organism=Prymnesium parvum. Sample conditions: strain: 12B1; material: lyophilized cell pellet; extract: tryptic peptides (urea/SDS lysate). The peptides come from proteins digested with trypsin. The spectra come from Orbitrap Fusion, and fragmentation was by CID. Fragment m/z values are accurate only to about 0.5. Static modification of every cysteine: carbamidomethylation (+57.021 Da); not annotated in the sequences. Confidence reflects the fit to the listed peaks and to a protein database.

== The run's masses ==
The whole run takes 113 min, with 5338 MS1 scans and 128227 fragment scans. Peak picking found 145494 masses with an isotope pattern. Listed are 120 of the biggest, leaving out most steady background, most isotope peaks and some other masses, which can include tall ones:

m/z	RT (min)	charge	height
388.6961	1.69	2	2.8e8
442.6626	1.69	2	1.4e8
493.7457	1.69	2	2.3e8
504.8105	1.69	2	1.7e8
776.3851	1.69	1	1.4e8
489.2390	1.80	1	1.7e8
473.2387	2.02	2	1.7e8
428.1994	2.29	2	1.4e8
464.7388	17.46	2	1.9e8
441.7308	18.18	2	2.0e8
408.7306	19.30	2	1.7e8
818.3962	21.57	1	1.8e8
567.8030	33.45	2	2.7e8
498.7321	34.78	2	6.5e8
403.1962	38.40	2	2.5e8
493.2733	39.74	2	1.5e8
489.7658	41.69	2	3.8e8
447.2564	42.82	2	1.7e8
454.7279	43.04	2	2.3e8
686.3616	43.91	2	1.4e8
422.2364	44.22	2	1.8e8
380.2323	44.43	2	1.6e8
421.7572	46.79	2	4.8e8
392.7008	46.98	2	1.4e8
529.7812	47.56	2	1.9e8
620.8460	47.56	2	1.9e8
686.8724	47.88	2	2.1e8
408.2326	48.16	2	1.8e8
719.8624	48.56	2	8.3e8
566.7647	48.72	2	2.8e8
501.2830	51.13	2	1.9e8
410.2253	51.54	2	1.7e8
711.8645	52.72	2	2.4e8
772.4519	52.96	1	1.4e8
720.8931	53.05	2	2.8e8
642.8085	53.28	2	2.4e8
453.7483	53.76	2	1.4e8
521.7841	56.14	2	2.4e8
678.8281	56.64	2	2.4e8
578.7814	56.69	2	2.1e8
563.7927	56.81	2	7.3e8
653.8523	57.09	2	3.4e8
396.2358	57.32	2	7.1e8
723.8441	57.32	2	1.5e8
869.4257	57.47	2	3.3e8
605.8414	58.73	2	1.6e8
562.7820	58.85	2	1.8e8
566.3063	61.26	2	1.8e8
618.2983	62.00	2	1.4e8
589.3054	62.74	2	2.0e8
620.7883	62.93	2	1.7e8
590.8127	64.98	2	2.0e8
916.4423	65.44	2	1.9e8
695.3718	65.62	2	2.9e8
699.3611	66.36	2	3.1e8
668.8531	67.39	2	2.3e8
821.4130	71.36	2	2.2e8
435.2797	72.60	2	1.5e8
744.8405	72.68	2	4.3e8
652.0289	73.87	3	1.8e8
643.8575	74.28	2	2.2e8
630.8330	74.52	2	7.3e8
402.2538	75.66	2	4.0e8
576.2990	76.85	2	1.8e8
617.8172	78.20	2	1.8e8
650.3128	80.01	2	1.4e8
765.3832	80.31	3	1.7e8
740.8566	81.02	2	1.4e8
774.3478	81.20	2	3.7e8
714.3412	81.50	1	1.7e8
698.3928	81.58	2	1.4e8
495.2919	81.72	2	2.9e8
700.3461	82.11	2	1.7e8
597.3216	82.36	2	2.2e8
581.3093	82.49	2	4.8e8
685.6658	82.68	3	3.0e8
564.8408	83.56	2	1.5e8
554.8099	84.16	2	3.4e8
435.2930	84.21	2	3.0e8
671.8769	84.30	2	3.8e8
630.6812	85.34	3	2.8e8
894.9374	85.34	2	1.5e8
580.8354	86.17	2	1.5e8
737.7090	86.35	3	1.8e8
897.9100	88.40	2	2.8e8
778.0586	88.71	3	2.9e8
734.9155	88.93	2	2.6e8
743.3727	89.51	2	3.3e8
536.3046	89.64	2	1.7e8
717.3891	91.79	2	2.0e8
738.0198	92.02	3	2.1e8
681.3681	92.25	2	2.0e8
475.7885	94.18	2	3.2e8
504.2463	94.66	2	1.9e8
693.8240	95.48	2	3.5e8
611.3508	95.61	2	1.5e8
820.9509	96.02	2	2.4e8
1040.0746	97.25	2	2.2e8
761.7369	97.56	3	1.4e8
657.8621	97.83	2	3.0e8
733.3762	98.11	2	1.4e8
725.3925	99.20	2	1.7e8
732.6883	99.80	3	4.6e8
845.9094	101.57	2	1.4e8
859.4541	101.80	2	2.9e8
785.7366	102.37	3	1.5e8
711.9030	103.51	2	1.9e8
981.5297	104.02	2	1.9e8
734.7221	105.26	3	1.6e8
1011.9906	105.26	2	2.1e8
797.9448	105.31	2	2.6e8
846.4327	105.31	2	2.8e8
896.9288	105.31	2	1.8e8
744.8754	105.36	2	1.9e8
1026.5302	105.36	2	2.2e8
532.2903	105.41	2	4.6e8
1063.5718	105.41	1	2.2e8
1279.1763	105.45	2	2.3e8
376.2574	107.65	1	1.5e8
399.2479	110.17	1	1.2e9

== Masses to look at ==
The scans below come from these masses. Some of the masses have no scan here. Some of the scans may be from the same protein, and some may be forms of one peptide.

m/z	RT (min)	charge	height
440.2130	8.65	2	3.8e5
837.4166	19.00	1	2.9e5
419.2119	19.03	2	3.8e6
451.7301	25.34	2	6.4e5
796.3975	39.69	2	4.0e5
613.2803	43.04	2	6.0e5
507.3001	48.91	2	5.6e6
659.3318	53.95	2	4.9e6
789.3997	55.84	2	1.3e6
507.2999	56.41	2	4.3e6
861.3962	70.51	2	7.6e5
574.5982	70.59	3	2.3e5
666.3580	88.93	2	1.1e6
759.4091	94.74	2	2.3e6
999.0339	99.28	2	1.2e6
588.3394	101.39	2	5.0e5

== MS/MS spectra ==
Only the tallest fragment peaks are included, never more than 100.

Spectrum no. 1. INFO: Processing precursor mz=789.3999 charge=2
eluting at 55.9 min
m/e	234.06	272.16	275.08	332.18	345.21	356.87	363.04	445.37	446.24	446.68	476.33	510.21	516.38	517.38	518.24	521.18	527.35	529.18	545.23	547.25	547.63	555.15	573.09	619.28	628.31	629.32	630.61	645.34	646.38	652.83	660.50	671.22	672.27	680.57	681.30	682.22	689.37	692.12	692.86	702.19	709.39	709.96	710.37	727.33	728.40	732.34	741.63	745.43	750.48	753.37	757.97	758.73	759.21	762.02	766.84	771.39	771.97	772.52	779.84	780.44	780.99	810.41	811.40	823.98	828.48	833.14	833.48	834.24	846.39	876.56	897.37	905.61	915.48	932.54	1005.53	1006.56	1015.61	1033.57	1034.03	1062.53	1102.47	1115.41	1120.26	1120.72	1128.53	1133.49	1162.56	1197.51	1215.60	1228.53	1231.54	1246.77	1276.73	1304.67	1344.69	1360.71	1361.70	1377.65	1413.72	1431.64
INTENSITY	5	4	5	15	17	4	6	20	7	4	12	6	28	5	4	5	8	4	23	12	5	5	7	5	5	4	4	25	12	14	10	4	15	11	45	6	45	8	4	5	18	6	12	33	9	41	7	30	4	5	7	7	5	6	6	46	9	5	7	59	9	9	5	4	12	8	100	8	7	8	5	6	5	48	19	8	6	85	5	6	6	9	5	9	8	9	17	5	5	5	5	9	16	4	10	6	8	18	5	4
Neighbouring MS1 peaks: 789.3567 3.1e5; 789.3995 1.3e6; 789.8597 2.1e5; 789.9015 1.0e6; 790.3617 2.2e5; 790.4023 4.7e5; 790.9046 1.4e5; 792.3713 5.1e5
Peak labels: 275.08 is y3 +GAK | 332.18 is y4 +G | 445.37 is y5 +L | 516.38 is y6 +A | 645.34 is y7 +E | 732.34 is y8 +S | 833.48 is y9 +T | 932.54 is y10 +V | 1033.57 is y11 +T | 1162.56 is y12 +E | 1276.73 is y13 +N | 1377.65 is y14 +T | 689.37 is y14++ | 545.23 is b5 | 745.43 is b7 +TV | 846.39 is b8 +T | 1062.53 is b10 +SE | 1133.49 is b11 +A | 1246.77 is b12 +L | 1431.64 is b15 +GGA | 1015.61 is y11-H2O | 680.57 is y14-H2O++ | 527.35 is b5-H2O | 727.33 is b7-H2O | 828.48 is b8-H2O | 1228.53 is b12-H2O | 1413.72 is b15-H2O | 780.44 is p-H2O++ | 446.24 is y5 isotope | 517.38 is y6 isotope
Shortlist: {"TVTNETVTSEALGGAK": "confident, 99%"}
From: Propionyl-CoA carboxylase beta chain, mitochondrial (AB1Y20_017052, A0AB34I8V5)

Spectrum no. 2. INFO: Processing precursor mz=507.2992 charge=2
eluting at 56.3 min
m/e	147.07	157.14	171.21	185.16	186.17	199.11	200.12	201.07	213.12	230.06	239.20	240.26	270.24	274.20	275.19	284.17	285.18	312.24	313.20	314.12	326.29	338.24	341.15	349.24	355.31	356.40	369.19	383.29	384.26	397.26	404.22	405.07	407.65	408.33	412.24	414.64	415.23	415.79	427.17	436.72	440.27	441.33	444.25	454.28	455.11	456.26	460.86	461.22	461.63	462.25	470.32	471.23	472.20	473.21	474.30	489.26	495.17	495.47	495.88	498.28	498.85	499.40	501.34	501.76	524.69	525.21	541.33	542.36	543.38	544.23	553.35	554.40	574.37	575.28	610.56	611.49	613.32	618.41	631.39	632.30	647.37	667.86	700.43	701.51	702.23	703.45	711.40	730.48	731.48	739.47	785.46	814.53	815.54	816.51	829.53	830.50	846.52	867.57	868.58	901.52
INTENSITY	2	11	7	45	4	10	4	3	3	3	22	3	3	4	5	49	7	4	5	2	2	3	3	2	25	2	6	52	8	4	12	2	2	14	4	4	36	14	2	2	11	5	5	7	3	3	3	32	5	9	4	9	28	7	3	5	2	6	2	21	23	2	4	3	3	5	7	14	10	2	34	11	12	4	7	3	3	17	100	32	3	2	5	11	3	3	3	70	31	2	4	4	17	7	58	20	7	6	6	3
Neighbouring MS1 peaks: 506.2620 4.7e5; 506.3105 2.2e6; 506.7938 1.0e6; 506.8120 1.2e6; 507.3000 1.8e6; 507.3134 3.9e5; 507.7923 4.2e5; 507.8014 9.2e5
Peak labels: 147.07 is y1 +K | 275.19 is y2 +Q | 404.22 is y3 +E | 461.22 is y4 +G | 574.37 is y5 +L | 631.39 is y6 +G | 730.48 is y7 +V | 829.53 is y8 +V | 415.23 is y8++ | 185.16 is b2 +LA | 284.17 is b3 +V | 383.29 is b4 +V | 440.27 is b5 +G | 553.35 is b6 +L | 739.47 is b8 +GE | 867.57 is b9 +Q | 444.25 is y4-NH3 | 613.32 is y6-H2O | 157.14 is a2 | 355.31 is a4 | 498.28 is p-H2O++ | 384.26 is b4 isotope | 405.07 is y3 isotope | 554.40 is b6 isotope | 575.28 is y5 isotope | 632.30 is y6 isotope | 731.48 is y7 isotope | 830.50 is y8 isotope
Shortlist: {"LAVVGLGEQK": "confident, 99%"}
From: Cytosol aminopeptidase domain-containing protein (AB1Y20_015781, A0AB34K1E9)

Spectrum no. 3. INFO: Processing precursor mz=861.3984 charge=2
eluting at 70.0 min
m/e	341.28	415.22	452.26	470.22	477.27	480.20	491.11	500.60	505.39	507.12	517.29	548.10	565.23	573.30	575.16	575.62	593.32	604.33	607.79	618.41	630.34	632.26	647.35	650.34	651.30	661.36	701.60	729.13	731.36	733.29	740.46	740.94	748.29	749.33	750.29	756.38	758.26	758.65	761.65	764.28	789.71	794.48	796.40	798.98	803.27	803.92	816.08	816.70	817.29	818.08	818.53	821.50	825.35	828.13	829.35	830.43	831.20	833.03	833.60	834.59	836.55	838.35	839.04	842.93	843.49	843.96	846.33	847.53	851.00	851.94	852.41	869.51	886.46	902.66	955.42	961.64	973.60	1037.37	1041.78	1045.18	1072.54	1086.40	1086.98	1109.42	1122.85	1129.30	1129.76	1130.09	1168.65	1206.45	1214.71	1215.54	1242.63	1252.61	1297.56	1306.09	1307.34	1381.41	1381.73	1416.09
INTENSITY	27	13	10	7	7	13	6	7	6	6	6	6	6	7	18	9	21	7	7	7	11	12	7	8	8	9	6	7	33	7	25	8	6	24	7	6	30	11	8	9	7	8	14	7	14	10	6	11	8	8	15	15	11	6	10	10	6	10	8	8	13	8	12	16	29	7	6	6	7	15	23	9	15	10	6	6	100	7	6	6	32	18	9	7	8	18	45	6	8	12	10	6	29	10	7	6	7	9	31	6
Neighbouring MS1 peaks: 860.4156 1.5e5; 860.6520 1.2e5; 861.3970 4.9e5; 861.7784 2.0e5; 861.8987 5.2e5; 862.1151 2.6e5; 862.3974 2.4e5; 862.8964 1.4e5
Peak labels: 341.28 is y3 +PPK | 470.22 is y4 +E | 630.34 is y5 +C | 758.26 is y7 +GA | 886.46 is y8 +Q | 973.60 is y9 +S | 1072.54 is y10 +V | 1129.76 is y11 +G | 1242.63 is y12 +L | 833.03 is y16++ | 480.20 is b5 | 593.32 is b6 +L | 650.34 is b7 +G | 749.33 is b8 +V | 836.55 is b9 +S | 1252.61 is b13 | 1381.73 is b14 +E | 740.46 is y7-H2O | 869.51 is y8-NH3 | 955.42 is y9-H2O | 575.16 is b6-H2O | 632.26 is b7-H2O | 731.36 is b8-H2O | 818.53 is b9-H2O | 452.26 is a5 or y4-H2O | 852.41 is p-H2O++ | 750.29 is b8 isotope
Shortlist: {"GMGAYLGVSQGACEPPK": "confident, 99%"}
From: Cytosol aminopeptidase domain-containing protein (AB1Y20_015781, A0AB34K1E9)

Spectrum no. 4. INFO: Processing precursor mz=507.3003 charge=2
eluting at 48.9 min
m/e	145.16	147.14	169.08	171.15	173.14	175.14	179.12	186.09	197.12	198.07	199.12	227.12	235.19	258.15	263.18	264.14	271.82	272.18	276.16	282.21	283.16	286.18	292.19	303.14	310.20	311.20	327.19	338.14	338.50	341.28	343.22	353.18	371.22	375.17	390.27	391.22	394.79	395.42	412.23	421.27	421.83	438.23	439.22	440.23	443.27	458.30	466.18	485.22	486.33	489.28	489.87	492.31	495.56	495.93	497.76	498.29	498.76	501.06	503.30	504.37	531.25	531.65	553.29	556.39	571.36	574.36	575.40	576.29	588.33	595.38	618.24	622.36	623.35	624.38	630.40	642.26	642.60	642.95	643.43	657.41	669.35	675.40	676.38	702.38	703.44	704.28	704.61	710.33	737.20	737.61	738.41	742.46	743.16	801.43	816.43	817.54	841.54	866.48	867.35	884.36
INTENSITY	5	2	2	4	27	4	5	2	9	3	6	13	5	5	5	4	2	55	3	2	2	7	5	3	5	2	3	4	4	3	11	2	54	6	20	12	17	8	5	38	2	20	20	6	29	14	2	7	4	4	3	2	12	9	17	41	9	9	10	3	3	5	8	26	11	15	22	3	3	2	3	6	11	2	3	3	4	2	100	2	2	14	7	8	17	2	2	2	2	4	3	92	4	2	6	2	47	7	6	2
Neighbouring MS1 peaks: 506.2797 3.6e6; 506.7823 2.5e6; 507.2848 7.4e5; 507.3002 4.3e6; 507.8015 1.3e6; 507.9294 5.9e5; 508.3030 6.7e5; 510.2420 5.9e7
Peak labels: 147.14 is y1 +K | 443.27 is y5 | 556.39 is y6 +L | 643.43 is y7 +S | 742.46 is y8 +V | 841.54 is y9 +V | 421.27 is y9++ | 173.14 is b2 +TA | 272.18 is b3 +V | 371.22 is b4 +V | 458.30 is b5 +S | 571.36 is b6 +L | 258.15 is y3-NH3 | 353.18 is b4-H2O | 145.16 is a2 | 343.22 is a4 | 498.29 is p-H2O++
Shortlist: {"TAVVSLPAGAK": "confident, 99%"}
From: Cytosol aminopeptidase domain-containing protein (AB1Y20_015781, A0AB34K1E9)

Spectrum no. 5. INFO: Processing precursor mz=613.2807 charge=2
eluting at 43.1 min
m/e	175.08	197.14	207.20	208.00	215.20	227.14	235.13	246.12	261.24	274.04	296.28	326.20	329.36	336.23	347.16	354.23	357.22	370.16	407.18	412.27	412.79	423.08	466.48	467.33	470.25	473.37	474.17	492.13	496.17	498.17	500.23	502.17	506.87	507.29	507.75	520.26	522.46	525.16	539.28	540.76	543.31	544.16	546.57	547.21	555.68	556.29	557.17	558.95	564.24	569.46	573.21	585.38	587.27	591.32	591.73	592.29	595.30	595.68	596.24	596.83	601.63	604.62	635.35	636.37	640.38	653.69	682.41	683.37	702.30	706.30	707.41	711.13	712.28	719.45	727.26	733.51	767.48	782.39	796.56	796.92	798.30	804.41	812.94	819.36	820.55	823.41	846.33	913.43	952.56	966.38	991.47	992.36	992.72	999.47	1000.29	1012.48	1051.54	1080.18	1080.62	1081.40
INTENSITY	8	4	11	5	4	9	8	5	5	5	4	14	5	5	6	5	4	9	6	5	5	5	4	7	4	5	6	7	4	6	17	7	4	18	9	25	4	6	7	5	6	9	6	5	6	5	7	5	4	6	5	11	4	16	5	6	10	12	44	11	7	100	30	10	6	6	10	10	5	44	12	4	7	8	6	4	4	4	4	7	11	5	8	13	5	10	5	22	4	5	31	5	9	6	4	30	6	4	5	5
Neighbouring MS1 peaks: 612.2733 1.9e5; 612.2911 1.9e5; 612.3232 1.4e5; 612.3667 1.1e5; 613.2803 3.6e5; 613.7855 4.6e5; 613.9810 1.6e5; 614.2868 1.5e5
Peak labels: 175.08 is y1 +R | 246.12 is y2 +A | 347.16 is y3 +T | 507.29 is y4 +C | 635.35 is y5 +Q | 706.30 is y6 +A | 819.36 is y7 +L | 991.47 is y9 +GD | 235.13 is b2 +AY | 407.18 is b4 +GD | 520.26 is b5 +L | 591.32 is b6 +A | 719.45 is b7 +Q | 1051.54 is b10 +CTA | 274.04 is b3-H2O | 502.17 is b5-H2O | 573.21 is b6-H2O | 702.30 is b7-NH3 | 207.20 is a2 | 604.62 is p-H2O++ | 636.37 is y5 isotope | 707.41 is y6 isotope | 820.55 is y7 isotope | 992.36 is y9 isotope
Shortlist: {"AYGDLAQCTAR": "confident, 99%"}
From: Uncharacterized protein (AB1Y20_005593, A0AB34J704)

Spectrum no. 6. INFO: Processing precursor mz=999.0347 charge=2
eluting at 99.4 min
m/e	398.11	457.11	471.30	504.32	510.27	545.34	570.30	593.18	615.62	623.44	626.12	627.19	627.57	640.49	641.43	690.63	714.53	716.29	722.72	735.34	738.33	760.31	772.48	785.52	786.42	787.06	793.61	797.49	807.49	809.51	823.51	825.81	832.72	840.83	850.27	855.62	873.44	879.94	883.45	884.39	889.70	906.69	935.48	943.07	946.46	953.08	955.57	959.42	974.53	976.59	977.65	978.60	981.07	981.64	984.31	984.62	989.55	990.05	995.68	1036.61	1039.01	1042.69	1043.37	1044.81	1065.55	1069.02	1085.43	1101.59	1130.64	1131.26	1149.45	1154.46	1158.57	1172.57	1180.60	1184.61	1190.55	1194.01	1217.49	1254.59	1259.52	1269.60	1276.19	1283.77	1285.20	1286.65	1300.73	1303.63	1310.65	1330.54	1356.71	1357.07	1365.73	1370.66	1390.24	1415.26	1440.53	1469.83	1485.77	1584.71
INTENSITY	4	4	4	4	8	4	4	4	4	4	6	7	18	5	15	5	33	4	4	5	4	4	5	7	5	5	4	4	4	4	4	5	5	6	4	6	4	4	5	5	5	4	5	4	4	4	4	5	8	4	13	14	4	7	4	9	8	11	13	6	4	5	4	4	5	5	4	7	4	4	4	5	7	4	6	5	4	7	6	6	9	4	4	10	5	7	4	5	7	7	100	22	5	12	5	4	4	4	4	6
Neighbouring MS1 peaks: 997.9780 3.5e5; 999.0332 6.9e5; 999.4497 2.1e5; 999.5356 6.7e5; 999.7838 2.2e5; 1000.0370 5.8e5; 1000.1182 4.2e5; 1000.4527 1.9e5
Peak labels: 627.57 is y6 | 714.53 is y7 +S | 785.52 is y8 +A | 995.68 is y10 +PL | 1259.52 is y12 +TY | 1356.71 is y13 +P | 1469.83 is y14 +L | 641.43 is b6 | 738.33 is b7 +P | 1283.77 is b12 | 1370.66 is b13 +S | 977.65 is y10-H2O | 978.60 is y10-NH3 | 510.27 is b5-H2O | 623.44 is b6-H2O | 984.62 is b9-H2O | 990.05 is p-H2O++
Shortlist: {"AVLEDLPTYPLASPANVAR": "confident, 99%"}
From: Dihydroxyacetone kinase (AB1Y20_020571, A0AB34JXA3)

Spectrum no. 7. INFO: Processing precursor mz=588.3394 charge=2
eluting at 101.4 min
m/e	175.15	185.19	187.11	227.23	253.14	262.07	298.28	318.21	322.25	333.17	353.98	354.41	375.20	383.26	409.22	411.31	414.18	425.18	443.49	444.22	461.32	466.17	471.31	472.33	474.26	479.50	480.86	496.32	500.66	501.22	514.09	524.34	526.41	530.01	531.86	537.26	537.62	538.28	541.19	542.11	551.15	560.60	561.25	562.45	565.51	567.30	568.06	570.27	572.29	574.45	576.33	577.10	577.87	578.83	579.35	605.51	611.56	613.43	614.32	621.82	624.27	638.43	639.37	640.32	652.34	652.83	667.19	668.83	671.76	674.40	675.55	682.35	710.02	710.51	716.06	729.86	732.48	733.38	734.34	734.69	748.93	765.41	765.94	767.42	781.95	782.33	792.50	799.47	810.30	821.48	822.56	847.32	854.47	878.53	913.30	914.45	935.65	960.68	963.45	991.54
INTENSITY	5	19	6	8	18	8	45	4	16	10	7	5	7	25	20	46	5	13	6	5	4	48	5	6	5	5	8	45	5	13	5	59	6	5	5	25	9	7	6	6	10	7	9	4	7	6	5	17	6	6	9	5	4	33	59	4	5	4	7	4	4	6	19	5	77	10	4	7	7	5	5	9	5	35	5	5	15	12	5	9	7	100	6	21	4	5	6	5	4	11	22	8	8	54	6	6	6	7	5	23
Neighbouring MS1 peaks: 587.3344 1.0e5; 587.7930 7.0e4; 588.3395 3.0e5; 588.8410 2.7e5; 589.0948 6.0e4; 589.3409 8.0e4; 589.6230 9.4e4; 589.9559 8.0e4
Peak labels: 175.15 is y1 +R | 322.25 is y2 +F | 409.22 is y3 +S | 466.17 is y4 +G | 537.26 is y5 +A | 652.34 is y6 +D | 765.41 is y7 +L | 878.53 is y8 +L | 991.54 is y9 +L | 496.32 is y9++ | 185.19 is b2 +LA | 298.28 is b3 +L | 411.31 is b4 +L | 524.34 is b5 +L | 639.37 is b6 +D | 710.51 is b7 +A | 767.42 is b8 +G | 854.47 is b9 +S | 383.26 is y7++ or a4 | 579.35 is p-H2O++ | 640.32 is b6 isotope
Shortlist: {"LALLLDAGSFR": "confident, 99%"}
From: Propionyl-CoA carboxylase beta chain, mitochondrial (AB1Y20_017052, A0AB34I8V5)

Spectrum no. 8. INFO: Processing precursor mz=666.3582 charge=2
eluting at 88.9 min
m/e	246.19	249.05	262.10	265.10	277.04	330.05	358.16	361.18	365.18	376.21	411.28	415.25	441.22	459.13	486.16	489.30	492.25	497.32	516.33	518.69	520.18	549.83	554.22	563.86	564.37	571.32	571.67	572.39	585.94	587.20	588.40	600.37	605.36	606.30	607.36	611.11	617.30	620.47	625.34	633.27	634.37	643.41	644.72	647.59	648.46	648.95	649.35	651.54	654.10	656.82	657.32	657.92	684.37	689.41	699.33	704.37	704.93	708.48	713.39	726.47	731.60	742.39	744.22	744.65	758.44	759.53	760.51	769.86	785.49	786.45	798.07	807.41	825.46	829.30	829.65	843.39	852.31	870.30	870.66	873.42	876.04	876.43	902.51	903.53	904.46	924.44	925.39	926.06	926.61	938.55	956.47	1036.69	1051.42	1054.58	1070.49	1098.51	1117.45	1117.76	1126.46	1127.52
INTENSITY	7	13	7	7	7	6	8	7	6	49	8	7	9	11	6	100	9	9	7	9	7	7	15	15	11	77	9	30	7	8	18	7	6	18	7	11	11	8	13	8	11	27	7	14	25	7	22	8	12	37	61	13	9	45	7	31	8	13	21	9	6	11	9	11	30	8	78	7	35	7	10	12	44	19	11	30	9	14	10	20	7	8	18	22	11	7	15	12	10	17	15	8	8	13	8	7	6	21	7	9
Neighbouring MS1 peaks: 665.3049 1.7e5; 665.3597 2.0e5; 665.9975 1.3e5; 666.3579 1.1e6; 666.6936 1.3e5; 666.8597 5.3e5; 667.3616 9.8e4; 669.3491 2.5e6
Peak labels: 262.10 is y2 +SR | 376.21 is y3 +N | 489.30 is y4 +L | 588.40 is y5 +V | 689.41 is y6 +T | 760.51 is y7 +A | 873.42 is y8 +I | 1117.76 is y10 +DE | 459.13 is b4 | 643.41 is b6 +IA | 843.39 is b8 +TV | 956.47 is b9 +L | 1070.49 is b10 +N | 358.16 is y3-H2O | 571.32 is y5-NH3 | 441.22 is b4-H2O | 554.22 is b5-H2O | 625.34 is b6-H2O | 726.47 is b7-H2O | 825.46 is b8-H2O | 938.55 is b9-H2O | 657.32 is p-H2O++
Shortlist: {"TIDEIATVLNSR": "confident, 99%"}
From: Uncharacterized protein (AB1Y20_018452, A0AB34JND3)

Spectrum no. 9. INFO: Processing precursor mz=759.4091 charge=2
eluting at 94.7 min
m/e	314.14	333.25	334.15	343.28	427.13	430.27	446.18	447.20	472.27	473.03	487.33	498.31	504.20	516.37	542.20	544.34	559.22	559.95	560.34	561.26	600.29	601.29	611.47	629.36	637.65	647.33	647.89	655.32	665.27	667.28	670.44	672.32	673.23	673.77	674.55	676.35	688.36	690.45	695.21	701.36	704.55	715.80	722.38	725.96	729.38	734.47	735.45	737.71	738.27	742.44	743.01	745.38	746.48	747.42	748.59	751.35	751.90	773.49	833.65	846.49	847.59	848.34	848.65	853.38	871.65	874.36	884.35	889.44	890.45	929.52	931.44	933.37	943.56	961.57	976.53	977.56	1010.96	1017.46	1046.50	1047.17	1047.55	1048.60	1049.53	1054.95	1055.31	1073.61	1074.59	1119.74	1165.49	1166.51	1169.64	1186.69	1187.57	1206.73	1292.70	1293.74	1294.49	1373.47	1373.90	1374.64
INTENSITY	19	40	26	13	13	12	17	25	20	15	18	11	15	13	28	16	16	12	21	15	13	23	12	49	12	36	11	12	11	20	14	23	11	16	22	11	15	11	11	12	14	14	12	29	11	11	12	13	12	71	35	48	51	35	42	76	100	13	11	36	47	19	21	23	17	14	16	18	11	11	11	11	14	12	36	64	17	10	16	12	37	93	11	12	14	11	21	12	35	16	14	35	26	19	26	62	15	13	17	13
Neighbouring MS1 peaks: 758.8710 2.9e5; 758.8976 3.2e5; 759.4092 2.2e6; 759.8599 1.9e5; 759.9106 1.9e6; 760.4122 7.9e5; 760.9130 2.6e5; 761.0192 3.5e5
Peak labels: 333.25 is y2 +WK | 446.18 is y3 +L | 688.36 is y5 +EL | 745.38 is y6 +G | 846.49 is y7 +T | 1046.50 is y9 +AE | 314.14 is b3 +LLS | 472.27 is b5 +SA | 672.32 is b7 +AE | 773.49 is b8 +T | 670.44 is y5-H2O | 559.22 is y4 or y10++ | 751.35 is p-NH3++ | 673.23 is b7 isotope
Shortlist: {"LLSSAAETGELLWK": "confident, 99%"}
From: Cytosol aminopeptidase domain-containing protein (AB1Y20_015781, A0AB34K1E9)

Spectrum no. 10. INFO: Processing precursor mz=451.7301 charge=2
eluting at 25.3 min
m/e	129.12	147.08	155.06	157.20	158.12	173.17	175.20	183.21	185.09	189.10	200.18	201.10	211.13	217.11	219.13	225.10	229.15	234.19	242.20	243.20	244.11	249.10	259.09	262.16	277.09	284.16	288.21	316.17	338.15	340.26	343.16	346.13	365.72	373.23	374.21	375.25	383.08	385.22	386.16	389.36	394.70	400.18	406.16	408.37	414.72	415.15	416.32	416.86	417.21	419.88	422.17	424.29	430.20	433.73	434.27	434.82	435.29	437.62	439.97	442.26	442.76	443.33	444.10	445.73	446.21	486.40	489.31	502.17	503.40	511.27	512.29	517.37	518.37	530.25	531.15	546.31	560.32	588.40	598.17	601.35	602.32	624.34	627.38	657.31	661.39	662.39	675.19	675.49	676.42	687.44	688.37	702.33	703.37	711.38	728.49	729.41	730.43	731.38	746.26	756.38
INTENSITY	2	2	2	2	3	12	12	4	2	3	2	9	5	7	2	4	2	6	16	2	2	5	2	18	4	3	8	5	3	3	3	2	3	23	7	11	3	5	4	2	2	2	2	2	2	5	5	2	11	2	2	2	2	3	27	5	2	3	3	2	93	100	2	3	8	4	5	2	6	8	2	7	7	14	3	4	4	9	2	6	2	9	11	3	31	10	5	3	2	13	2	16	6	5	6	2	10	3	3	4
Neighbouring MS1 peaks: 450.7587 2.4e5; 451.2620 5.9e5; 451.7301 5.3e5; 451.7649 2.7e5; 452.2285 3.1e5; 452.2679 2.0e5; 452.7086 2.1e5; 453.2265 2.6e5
Peak labels: 175.20 is y1 +R | 373.23 is y3 +PT | 486.40 is y4 +I | 601.35 is y5 +D | 730.43 is y6 +E | 173.17 is b2 +AT | 417.21 is b4 +ED | 530.25 is b5 +I | 627.38 is b6 +P | 728.49 is b7 +T | 157.20 is y1-H2O | 158.12 is y1-NH3 | 284.16 is b3-H2O | 442.76 is p-H2O++ | 374.21 is y3 isotope | 531.15 is b5 isotope | 602.32 is y5 isotope | 729.41 is b7 isotope | 731.38 is y6 isotope
Shortlist: {"ATEDIPTR": "confident, 99%"}
From: Propionyl-CoA carboxylase beta chain, mitochondrial (AB1Y20_017052, A0AB34I8V5)

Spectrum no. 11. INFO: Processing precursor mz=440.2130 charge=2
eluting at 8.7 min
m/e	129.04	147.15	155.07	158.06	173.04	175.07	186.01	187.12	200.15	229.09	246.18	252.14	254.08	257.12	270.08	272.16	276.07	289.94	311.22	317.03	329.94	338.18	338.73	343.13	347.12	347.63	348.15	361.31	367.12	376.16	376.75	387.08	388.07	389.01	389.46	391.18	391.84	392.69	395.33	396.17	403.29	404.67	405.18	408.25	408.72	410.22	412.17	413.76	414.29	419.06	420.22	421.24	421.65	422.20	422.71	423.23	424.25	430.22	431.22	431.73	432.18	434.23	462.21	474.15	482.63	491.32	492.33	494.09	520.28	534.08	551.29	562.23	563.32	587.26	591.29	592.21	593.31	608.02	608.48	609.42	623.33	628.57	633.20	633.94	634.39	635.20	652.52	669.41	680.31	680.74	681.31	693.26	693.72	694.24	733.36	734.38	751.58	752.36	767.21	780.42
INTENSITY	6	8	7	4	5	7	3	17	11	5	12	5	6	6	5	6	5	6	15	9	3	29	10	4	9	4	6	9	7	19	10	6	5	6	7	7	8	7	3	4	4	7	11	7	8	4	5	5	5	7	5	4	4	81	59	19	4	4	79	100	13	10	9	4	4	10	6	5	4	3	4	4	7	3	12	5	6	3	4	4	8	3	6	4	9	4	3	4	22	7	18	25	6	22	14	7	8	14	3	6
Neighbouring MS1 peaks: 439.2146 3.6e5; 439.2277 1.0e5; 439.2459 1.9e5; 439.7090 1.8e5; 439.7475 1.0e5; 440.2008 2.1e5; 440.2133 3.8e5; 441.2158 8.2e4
Peak labels: 147.15 is y1 +K | 623.33 is y5 | 680.31 is y6 +G | 751.58 is y7 +A | 376.16 is y7++ | 200.15 is b3 +AGA | 257.12 is b4 +G | 491.32 is b6 +SM(+15.99) | 733.36 is b8 +IE | 431.22 is p-H2O++
Shortlist: {"AGAGSM(+15.99)IEK": "confident, 99%"}
From: Cytosol aminopeptidase domain-containing protein (AB1Y20_015781, A0AB34K1E9)

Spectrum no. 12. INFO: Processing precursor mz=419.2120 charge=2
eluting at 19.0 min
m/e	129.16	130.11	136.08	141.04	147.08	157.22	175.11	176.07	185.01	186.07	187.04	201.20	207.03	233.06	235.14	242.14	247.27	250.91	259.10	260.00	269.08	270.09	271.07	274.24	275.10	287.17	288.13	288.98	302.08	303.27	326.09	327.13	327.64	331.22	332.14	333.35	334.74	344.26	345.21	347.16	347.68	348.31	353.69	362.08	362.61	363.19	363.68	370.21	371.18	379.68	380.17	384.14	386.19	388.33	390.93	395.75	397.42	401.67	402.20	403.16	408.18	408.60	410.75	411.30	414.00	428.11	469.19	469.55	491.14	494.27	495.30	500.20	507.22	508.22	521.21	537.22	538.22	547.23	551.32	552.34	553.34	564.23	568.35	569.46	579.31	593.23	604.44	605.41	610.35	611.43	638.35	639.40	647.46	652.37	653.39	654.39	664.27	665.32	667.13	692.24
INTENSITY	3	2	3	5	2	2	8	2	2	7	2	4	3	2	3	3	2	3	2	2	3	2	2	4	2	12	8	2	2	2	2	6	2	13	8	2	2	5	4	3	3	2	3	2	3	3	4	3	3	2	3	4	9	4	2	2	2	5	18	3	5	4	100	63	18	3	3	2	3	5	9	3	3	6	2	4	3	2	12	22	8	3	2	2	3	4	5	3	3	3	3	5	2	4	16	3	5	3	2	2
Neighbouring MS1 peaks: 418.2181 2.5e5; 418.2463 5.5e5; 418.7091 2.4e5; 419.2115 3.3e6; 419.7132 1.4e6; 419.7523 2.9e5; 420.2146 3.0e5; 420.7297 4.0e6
Peak labels: 175.11 is y1 +R | 274.24 is y2 +V | 331.22 is y3 +G | 494.27 is y4 +Y | 551.32 is y5 +G | 652.37 is y6 +T | 186.07 is b3 +GGA | 287.17 is b4 +T | 507.22 is b6 +GY | 564.23 is b7 +G | 136.08 is imm Y
Shortlist: {"GGATGYGVR": "confident, 99%"}
From: Cytosol aminopeptidase domain-containing protein (AB1Y20_015781, A0AB34K1E9)

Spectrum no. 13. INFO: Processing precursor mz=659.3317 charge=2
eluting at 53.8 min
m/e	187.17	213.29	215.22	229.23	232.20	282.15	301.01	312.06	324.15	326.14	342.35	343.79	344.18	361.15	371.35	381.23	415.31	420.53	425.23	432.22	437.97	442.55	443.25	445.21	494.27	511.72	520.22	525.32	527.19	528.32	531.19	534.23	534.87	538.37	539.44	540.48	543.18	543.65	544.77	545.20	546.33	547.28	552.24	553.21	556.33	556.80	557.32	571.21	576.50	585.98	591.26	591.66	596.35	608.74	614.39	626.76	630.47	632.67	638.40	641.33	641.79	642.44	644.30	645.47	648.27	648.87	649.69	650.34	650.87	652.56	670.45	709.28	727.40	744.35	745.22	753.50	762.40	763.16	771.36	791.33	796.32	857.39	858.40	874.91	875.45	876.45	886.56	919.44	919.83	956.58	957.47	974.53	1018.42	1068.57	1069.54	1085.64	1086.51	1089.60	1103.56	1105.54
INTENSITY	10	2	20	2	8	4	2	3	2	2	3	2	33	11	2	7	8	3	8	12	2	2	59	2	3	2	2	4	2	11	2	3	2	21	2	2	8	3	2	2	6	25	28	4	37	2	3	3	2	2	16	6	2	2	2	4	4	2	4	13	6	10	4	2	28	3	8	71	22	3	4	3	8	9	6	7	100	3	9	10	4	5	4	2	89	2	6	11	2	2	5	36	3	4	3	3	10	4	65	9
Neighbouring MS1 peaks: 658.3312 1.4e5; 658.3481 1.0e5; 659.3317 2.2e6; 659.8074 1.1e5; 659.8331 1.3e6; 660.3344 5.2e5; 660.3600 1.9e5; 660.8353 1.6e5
Peak labels: 232.20 is y2 +GR | 361.15 is y3 +E | 432.22 is y4 +A | 547.28 is y5 +D | 648.27 is y6 +T | 762.40 is y7 +N | 875.45 is y8 +I | 974.53 is y9 +V | 1103.56 is y10 +E | 552.24 is y10++ | 215.22 is b2 +TI | 344.18 is b3 +E | 443.25 is b4 +V | 556.33 is b5 +I | 670.45 is b6 +N | 771.36 is b7 +T | 886.56 is b8 +D | 1086.51 is b10 +AE | 744.35 is y7-H2O | 857.39 is y8-H2O | 326.14 is b3-H2O | 425.23 is b4-H2O | 538.37 is b5-H2O | 753.50 is b7-H2O | 1068.57 is b10-H2O | 187.17 is a2 | 415.31 is a4 | 528.32 is a5 | 650.34 is p-H2O++ | 539.44 is b5-H2O isotope | 876.45 is y8 isotope
Shortlist: {"TIEVINTDAEGR": "confident, 99%"}
From: Cytosol aminopeptidase domain-containing protein (AB1Y20_015781, A0AB34K1E9)

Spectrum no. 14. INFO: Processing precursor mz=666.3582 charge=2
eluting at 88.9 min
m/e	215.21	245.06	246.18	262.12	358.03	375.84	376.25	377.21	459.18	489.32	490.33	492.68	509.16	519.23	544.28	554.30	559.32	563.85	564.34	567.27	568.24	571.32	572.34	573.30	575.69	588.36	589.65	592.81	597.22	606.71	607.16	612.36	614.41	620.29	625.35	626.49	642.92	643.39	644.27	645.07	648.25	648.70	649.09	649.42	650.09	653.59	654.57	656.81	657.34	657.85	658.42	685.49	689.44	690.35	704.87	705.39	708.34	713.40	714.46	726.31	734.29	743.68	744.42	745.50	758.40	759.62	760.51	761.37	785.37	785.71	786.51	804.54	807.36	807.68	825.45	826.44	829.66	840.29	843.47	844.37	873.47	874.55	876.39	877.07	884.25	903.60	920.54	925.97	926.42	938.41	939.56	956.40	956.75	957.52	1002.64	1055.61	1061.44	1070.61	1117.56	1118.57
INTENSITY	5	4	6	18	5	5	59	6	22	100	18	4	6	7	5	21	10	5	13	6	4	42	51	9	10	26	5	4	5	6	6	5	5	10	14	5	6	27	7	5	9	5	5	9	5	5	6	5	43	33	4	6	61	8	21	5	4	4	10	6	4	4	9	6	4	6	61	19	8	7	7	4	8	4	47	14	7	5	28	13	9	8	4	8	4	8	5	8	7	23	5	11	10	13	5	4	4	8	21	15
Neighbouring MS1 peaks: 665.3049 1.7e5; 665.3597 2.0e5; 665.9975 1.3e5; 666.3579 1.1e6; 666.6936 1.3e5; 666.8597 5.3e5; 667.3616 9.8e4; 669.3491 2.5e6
The same precursor as scan 8 and at about the same time. Shared peaks include that scan's y2, y3, y4, y5, y6, y7, y8 and y10.
Peak labels: 262.12 is y2 +SR | 376.25 is y3 +N | 489.32 is y4 +L | 588.36 is y5 +V | 689.44 is y6 +T | 760.51 is y7 +A | 873.47 is y8 +I | 1002.64 is y9 +E | 1117.56 is y10 +D | 559.32 is y10++ | 215.21 is b2 +TI | 459.18 is b4 +DE | 572.34 is b5 +I | 643.39 is b6 +A | 744.42 is b7 +T | 843.47 is b8 +V | 1070.61 is b10 +LN | 571.32 is y5-NH3 | 554.30 is b5-H2O | 625.35 is b6-H2O | 726.31 is b7-H2O | 825.45 is b8-H2O | 544.28 is a5 | 657.34 is p-H2O++ | 377.21 is y3 isotope | 490.33 is y4 isotope | 573.30 is b5 isotope | 626.49 is b6-H2O isotope | 644.27 is b6 isotope | 690.35 is y6 isotope | 761.37 is y7 isotope | 826.44 is b8-H2O isotope | 844.37 is b8 isotope | 1118.57 is y10 isotope
Shortlist: {"TIDEIATVLNSR": "confident, 99%"}
From: Uncharacterized protein (AB1Y20_018452, A0AB34JND3)

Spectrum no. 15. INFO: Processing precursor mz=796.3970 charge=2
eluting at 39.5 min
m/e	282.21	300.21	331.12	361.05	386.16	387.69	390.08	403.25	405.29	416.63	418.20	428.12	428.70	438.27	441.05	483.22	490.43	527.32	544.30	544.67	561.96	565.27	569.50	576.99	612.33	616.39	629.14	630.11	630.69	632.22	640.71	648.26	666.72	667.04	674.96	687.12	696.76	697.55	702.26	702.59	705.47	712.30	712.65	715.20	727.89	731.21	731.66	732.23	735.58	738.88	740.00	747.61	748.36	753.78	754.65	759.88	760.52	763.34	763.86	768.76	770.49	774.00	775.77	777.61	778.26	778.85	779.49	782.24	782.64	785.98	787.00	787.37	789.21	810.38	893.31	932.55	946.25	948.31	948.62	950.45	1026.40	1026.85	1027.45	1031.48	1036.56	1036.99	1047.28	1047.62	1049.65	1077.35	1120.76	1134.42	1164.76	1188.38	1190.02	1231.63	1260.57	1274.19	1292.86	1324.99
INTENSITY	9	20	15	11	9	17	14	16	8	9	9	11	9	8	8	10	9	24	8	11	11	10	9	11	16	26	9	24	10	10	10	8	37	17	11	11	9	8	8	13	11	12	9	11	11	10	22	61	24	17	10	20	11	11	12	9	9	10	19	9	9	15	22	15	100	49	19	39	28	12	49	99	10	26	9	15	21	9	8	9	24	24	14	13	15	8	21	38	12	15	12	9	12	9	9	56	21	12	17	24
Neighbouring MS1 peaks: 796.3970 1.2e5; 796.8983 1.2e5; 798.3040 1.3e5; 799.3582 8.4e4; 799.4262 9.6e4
Peak labels: 300.21 is y3 +PSP | 428.12 is y4 +K | 782.24 is y7 +PEQ | 950.45 is y9 +PA | 1047.62 is y10 +P | 1134.42 is y11 +S | 1231.63 is y12 +P | 666.72 is y13++ +T | 702.59 is y14++ +A | 361.05 is b4 | 810.38 is b9 | 1036.56 is b11 +PE | 527.32 is b6-H2O | 787.37 is p-H2O++
Shortlist: {"STATPSPPAPEQKPSP": "confident, 99%"}
From: Uncharacterized protein (AB1Y20_018452, A0AB34JND3)

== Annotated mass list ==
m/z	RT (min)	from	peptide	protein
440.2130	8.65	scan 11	AGAGSM(+15.99)IEK	Cytosol aminopeptidase domain-containing protein (A0AB34K1E9)
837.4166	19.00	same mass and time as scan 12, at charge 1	GGATGYGVR	Cytosol aminopeptidase domain-containing protein (A0AB34K1E9)
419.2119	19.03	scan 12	GGATGYGVR	Cytosol aminopeptidase domain-containing protein (A0AB34K1E9)
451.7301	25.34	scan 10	ATEDIPTR	Propionyl-CoA carboxylase beta chain, mitochondrial (A0AB34I8V5)
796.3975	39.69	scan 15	STATPSPPAPEQKPSP	Uncharacterized protein (A0AB34JND3)
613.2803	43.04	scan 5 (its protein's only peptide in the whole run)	AYGDLAQCTAR	Uncharacterized protein (A0AB34J704) (rests on one peptide)
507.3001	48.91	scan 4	TAVVSLPAGAK	Cytosol aminopeptidase domain-containing protein (A0AB34K1E9)
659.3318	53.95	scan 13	TIEVINTDAEGR	Cytosol aminopeptidase domain-containing protein (A0AB34K1E9)
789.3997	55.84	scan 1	TVTNETVTSEALGGAK	Propionyl-CoA carboxylase beta chain, mitochondrial (A0AB34I8V5)
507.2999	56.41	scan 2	LAVVGLGEQK	Cytosol aminopeptidase domain-containing protein (A0AB34K1E9)
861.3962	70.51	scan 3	GMGAYLGVSQGACEPPK	Cytosol aminopeptidase domain-containing protein (A0AB34K1E9)
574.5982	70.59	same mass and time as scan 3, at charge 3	GMGAYLGVSQGACEPPK	Cytosol aminopeptidase domain-containing protein (A0AB34K1E9)
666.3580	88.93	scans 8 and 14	TIDEIATVLNSR	Uncharacterized protein (A0AB34JND3)
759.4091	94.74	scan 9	LLSSAAETGELLWK	Cytosol aminopeptidase domain-containing protein (A0AB34K1E9)
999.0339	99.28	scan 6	AVLEDLPTYPLASPANVAR	Dihydroxyacetone kinase (A0AB34JXA3)
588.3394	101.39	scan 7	LALLLDAGSFR	Propionyl-CoA carboxylase beta chain, mitochondrial (A0AB34I8V5)

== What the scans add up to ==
- Scans 1, 7 and 10: 3 peptides of Propionyl-CoA carboxylase beta chain, mitochondrial (AB1Y20_017052, A0AB34I8V5). These scans cover residues 65-75, 226-241 and 283-290 of its 547 residues.
- Scans 2, 3, 4, 9, 11, 12 and 13: 7 peptides of Cytosol aminopeptidase domain-containing protein (AB1Y20_015781, A0AB34K1E9). These scans cover residues 701-711, 715-724, 861-877, 911-919, 976-987, 1038-1051 and 1110-1118 of its 1129 residues.
- Scans 8, 14 and 15: 2 peptides of Uncharacterized protein (AB1Y20_018452, A0AB34JND3). These scans cover residues 216-227 and 294-309 of its 309 residues.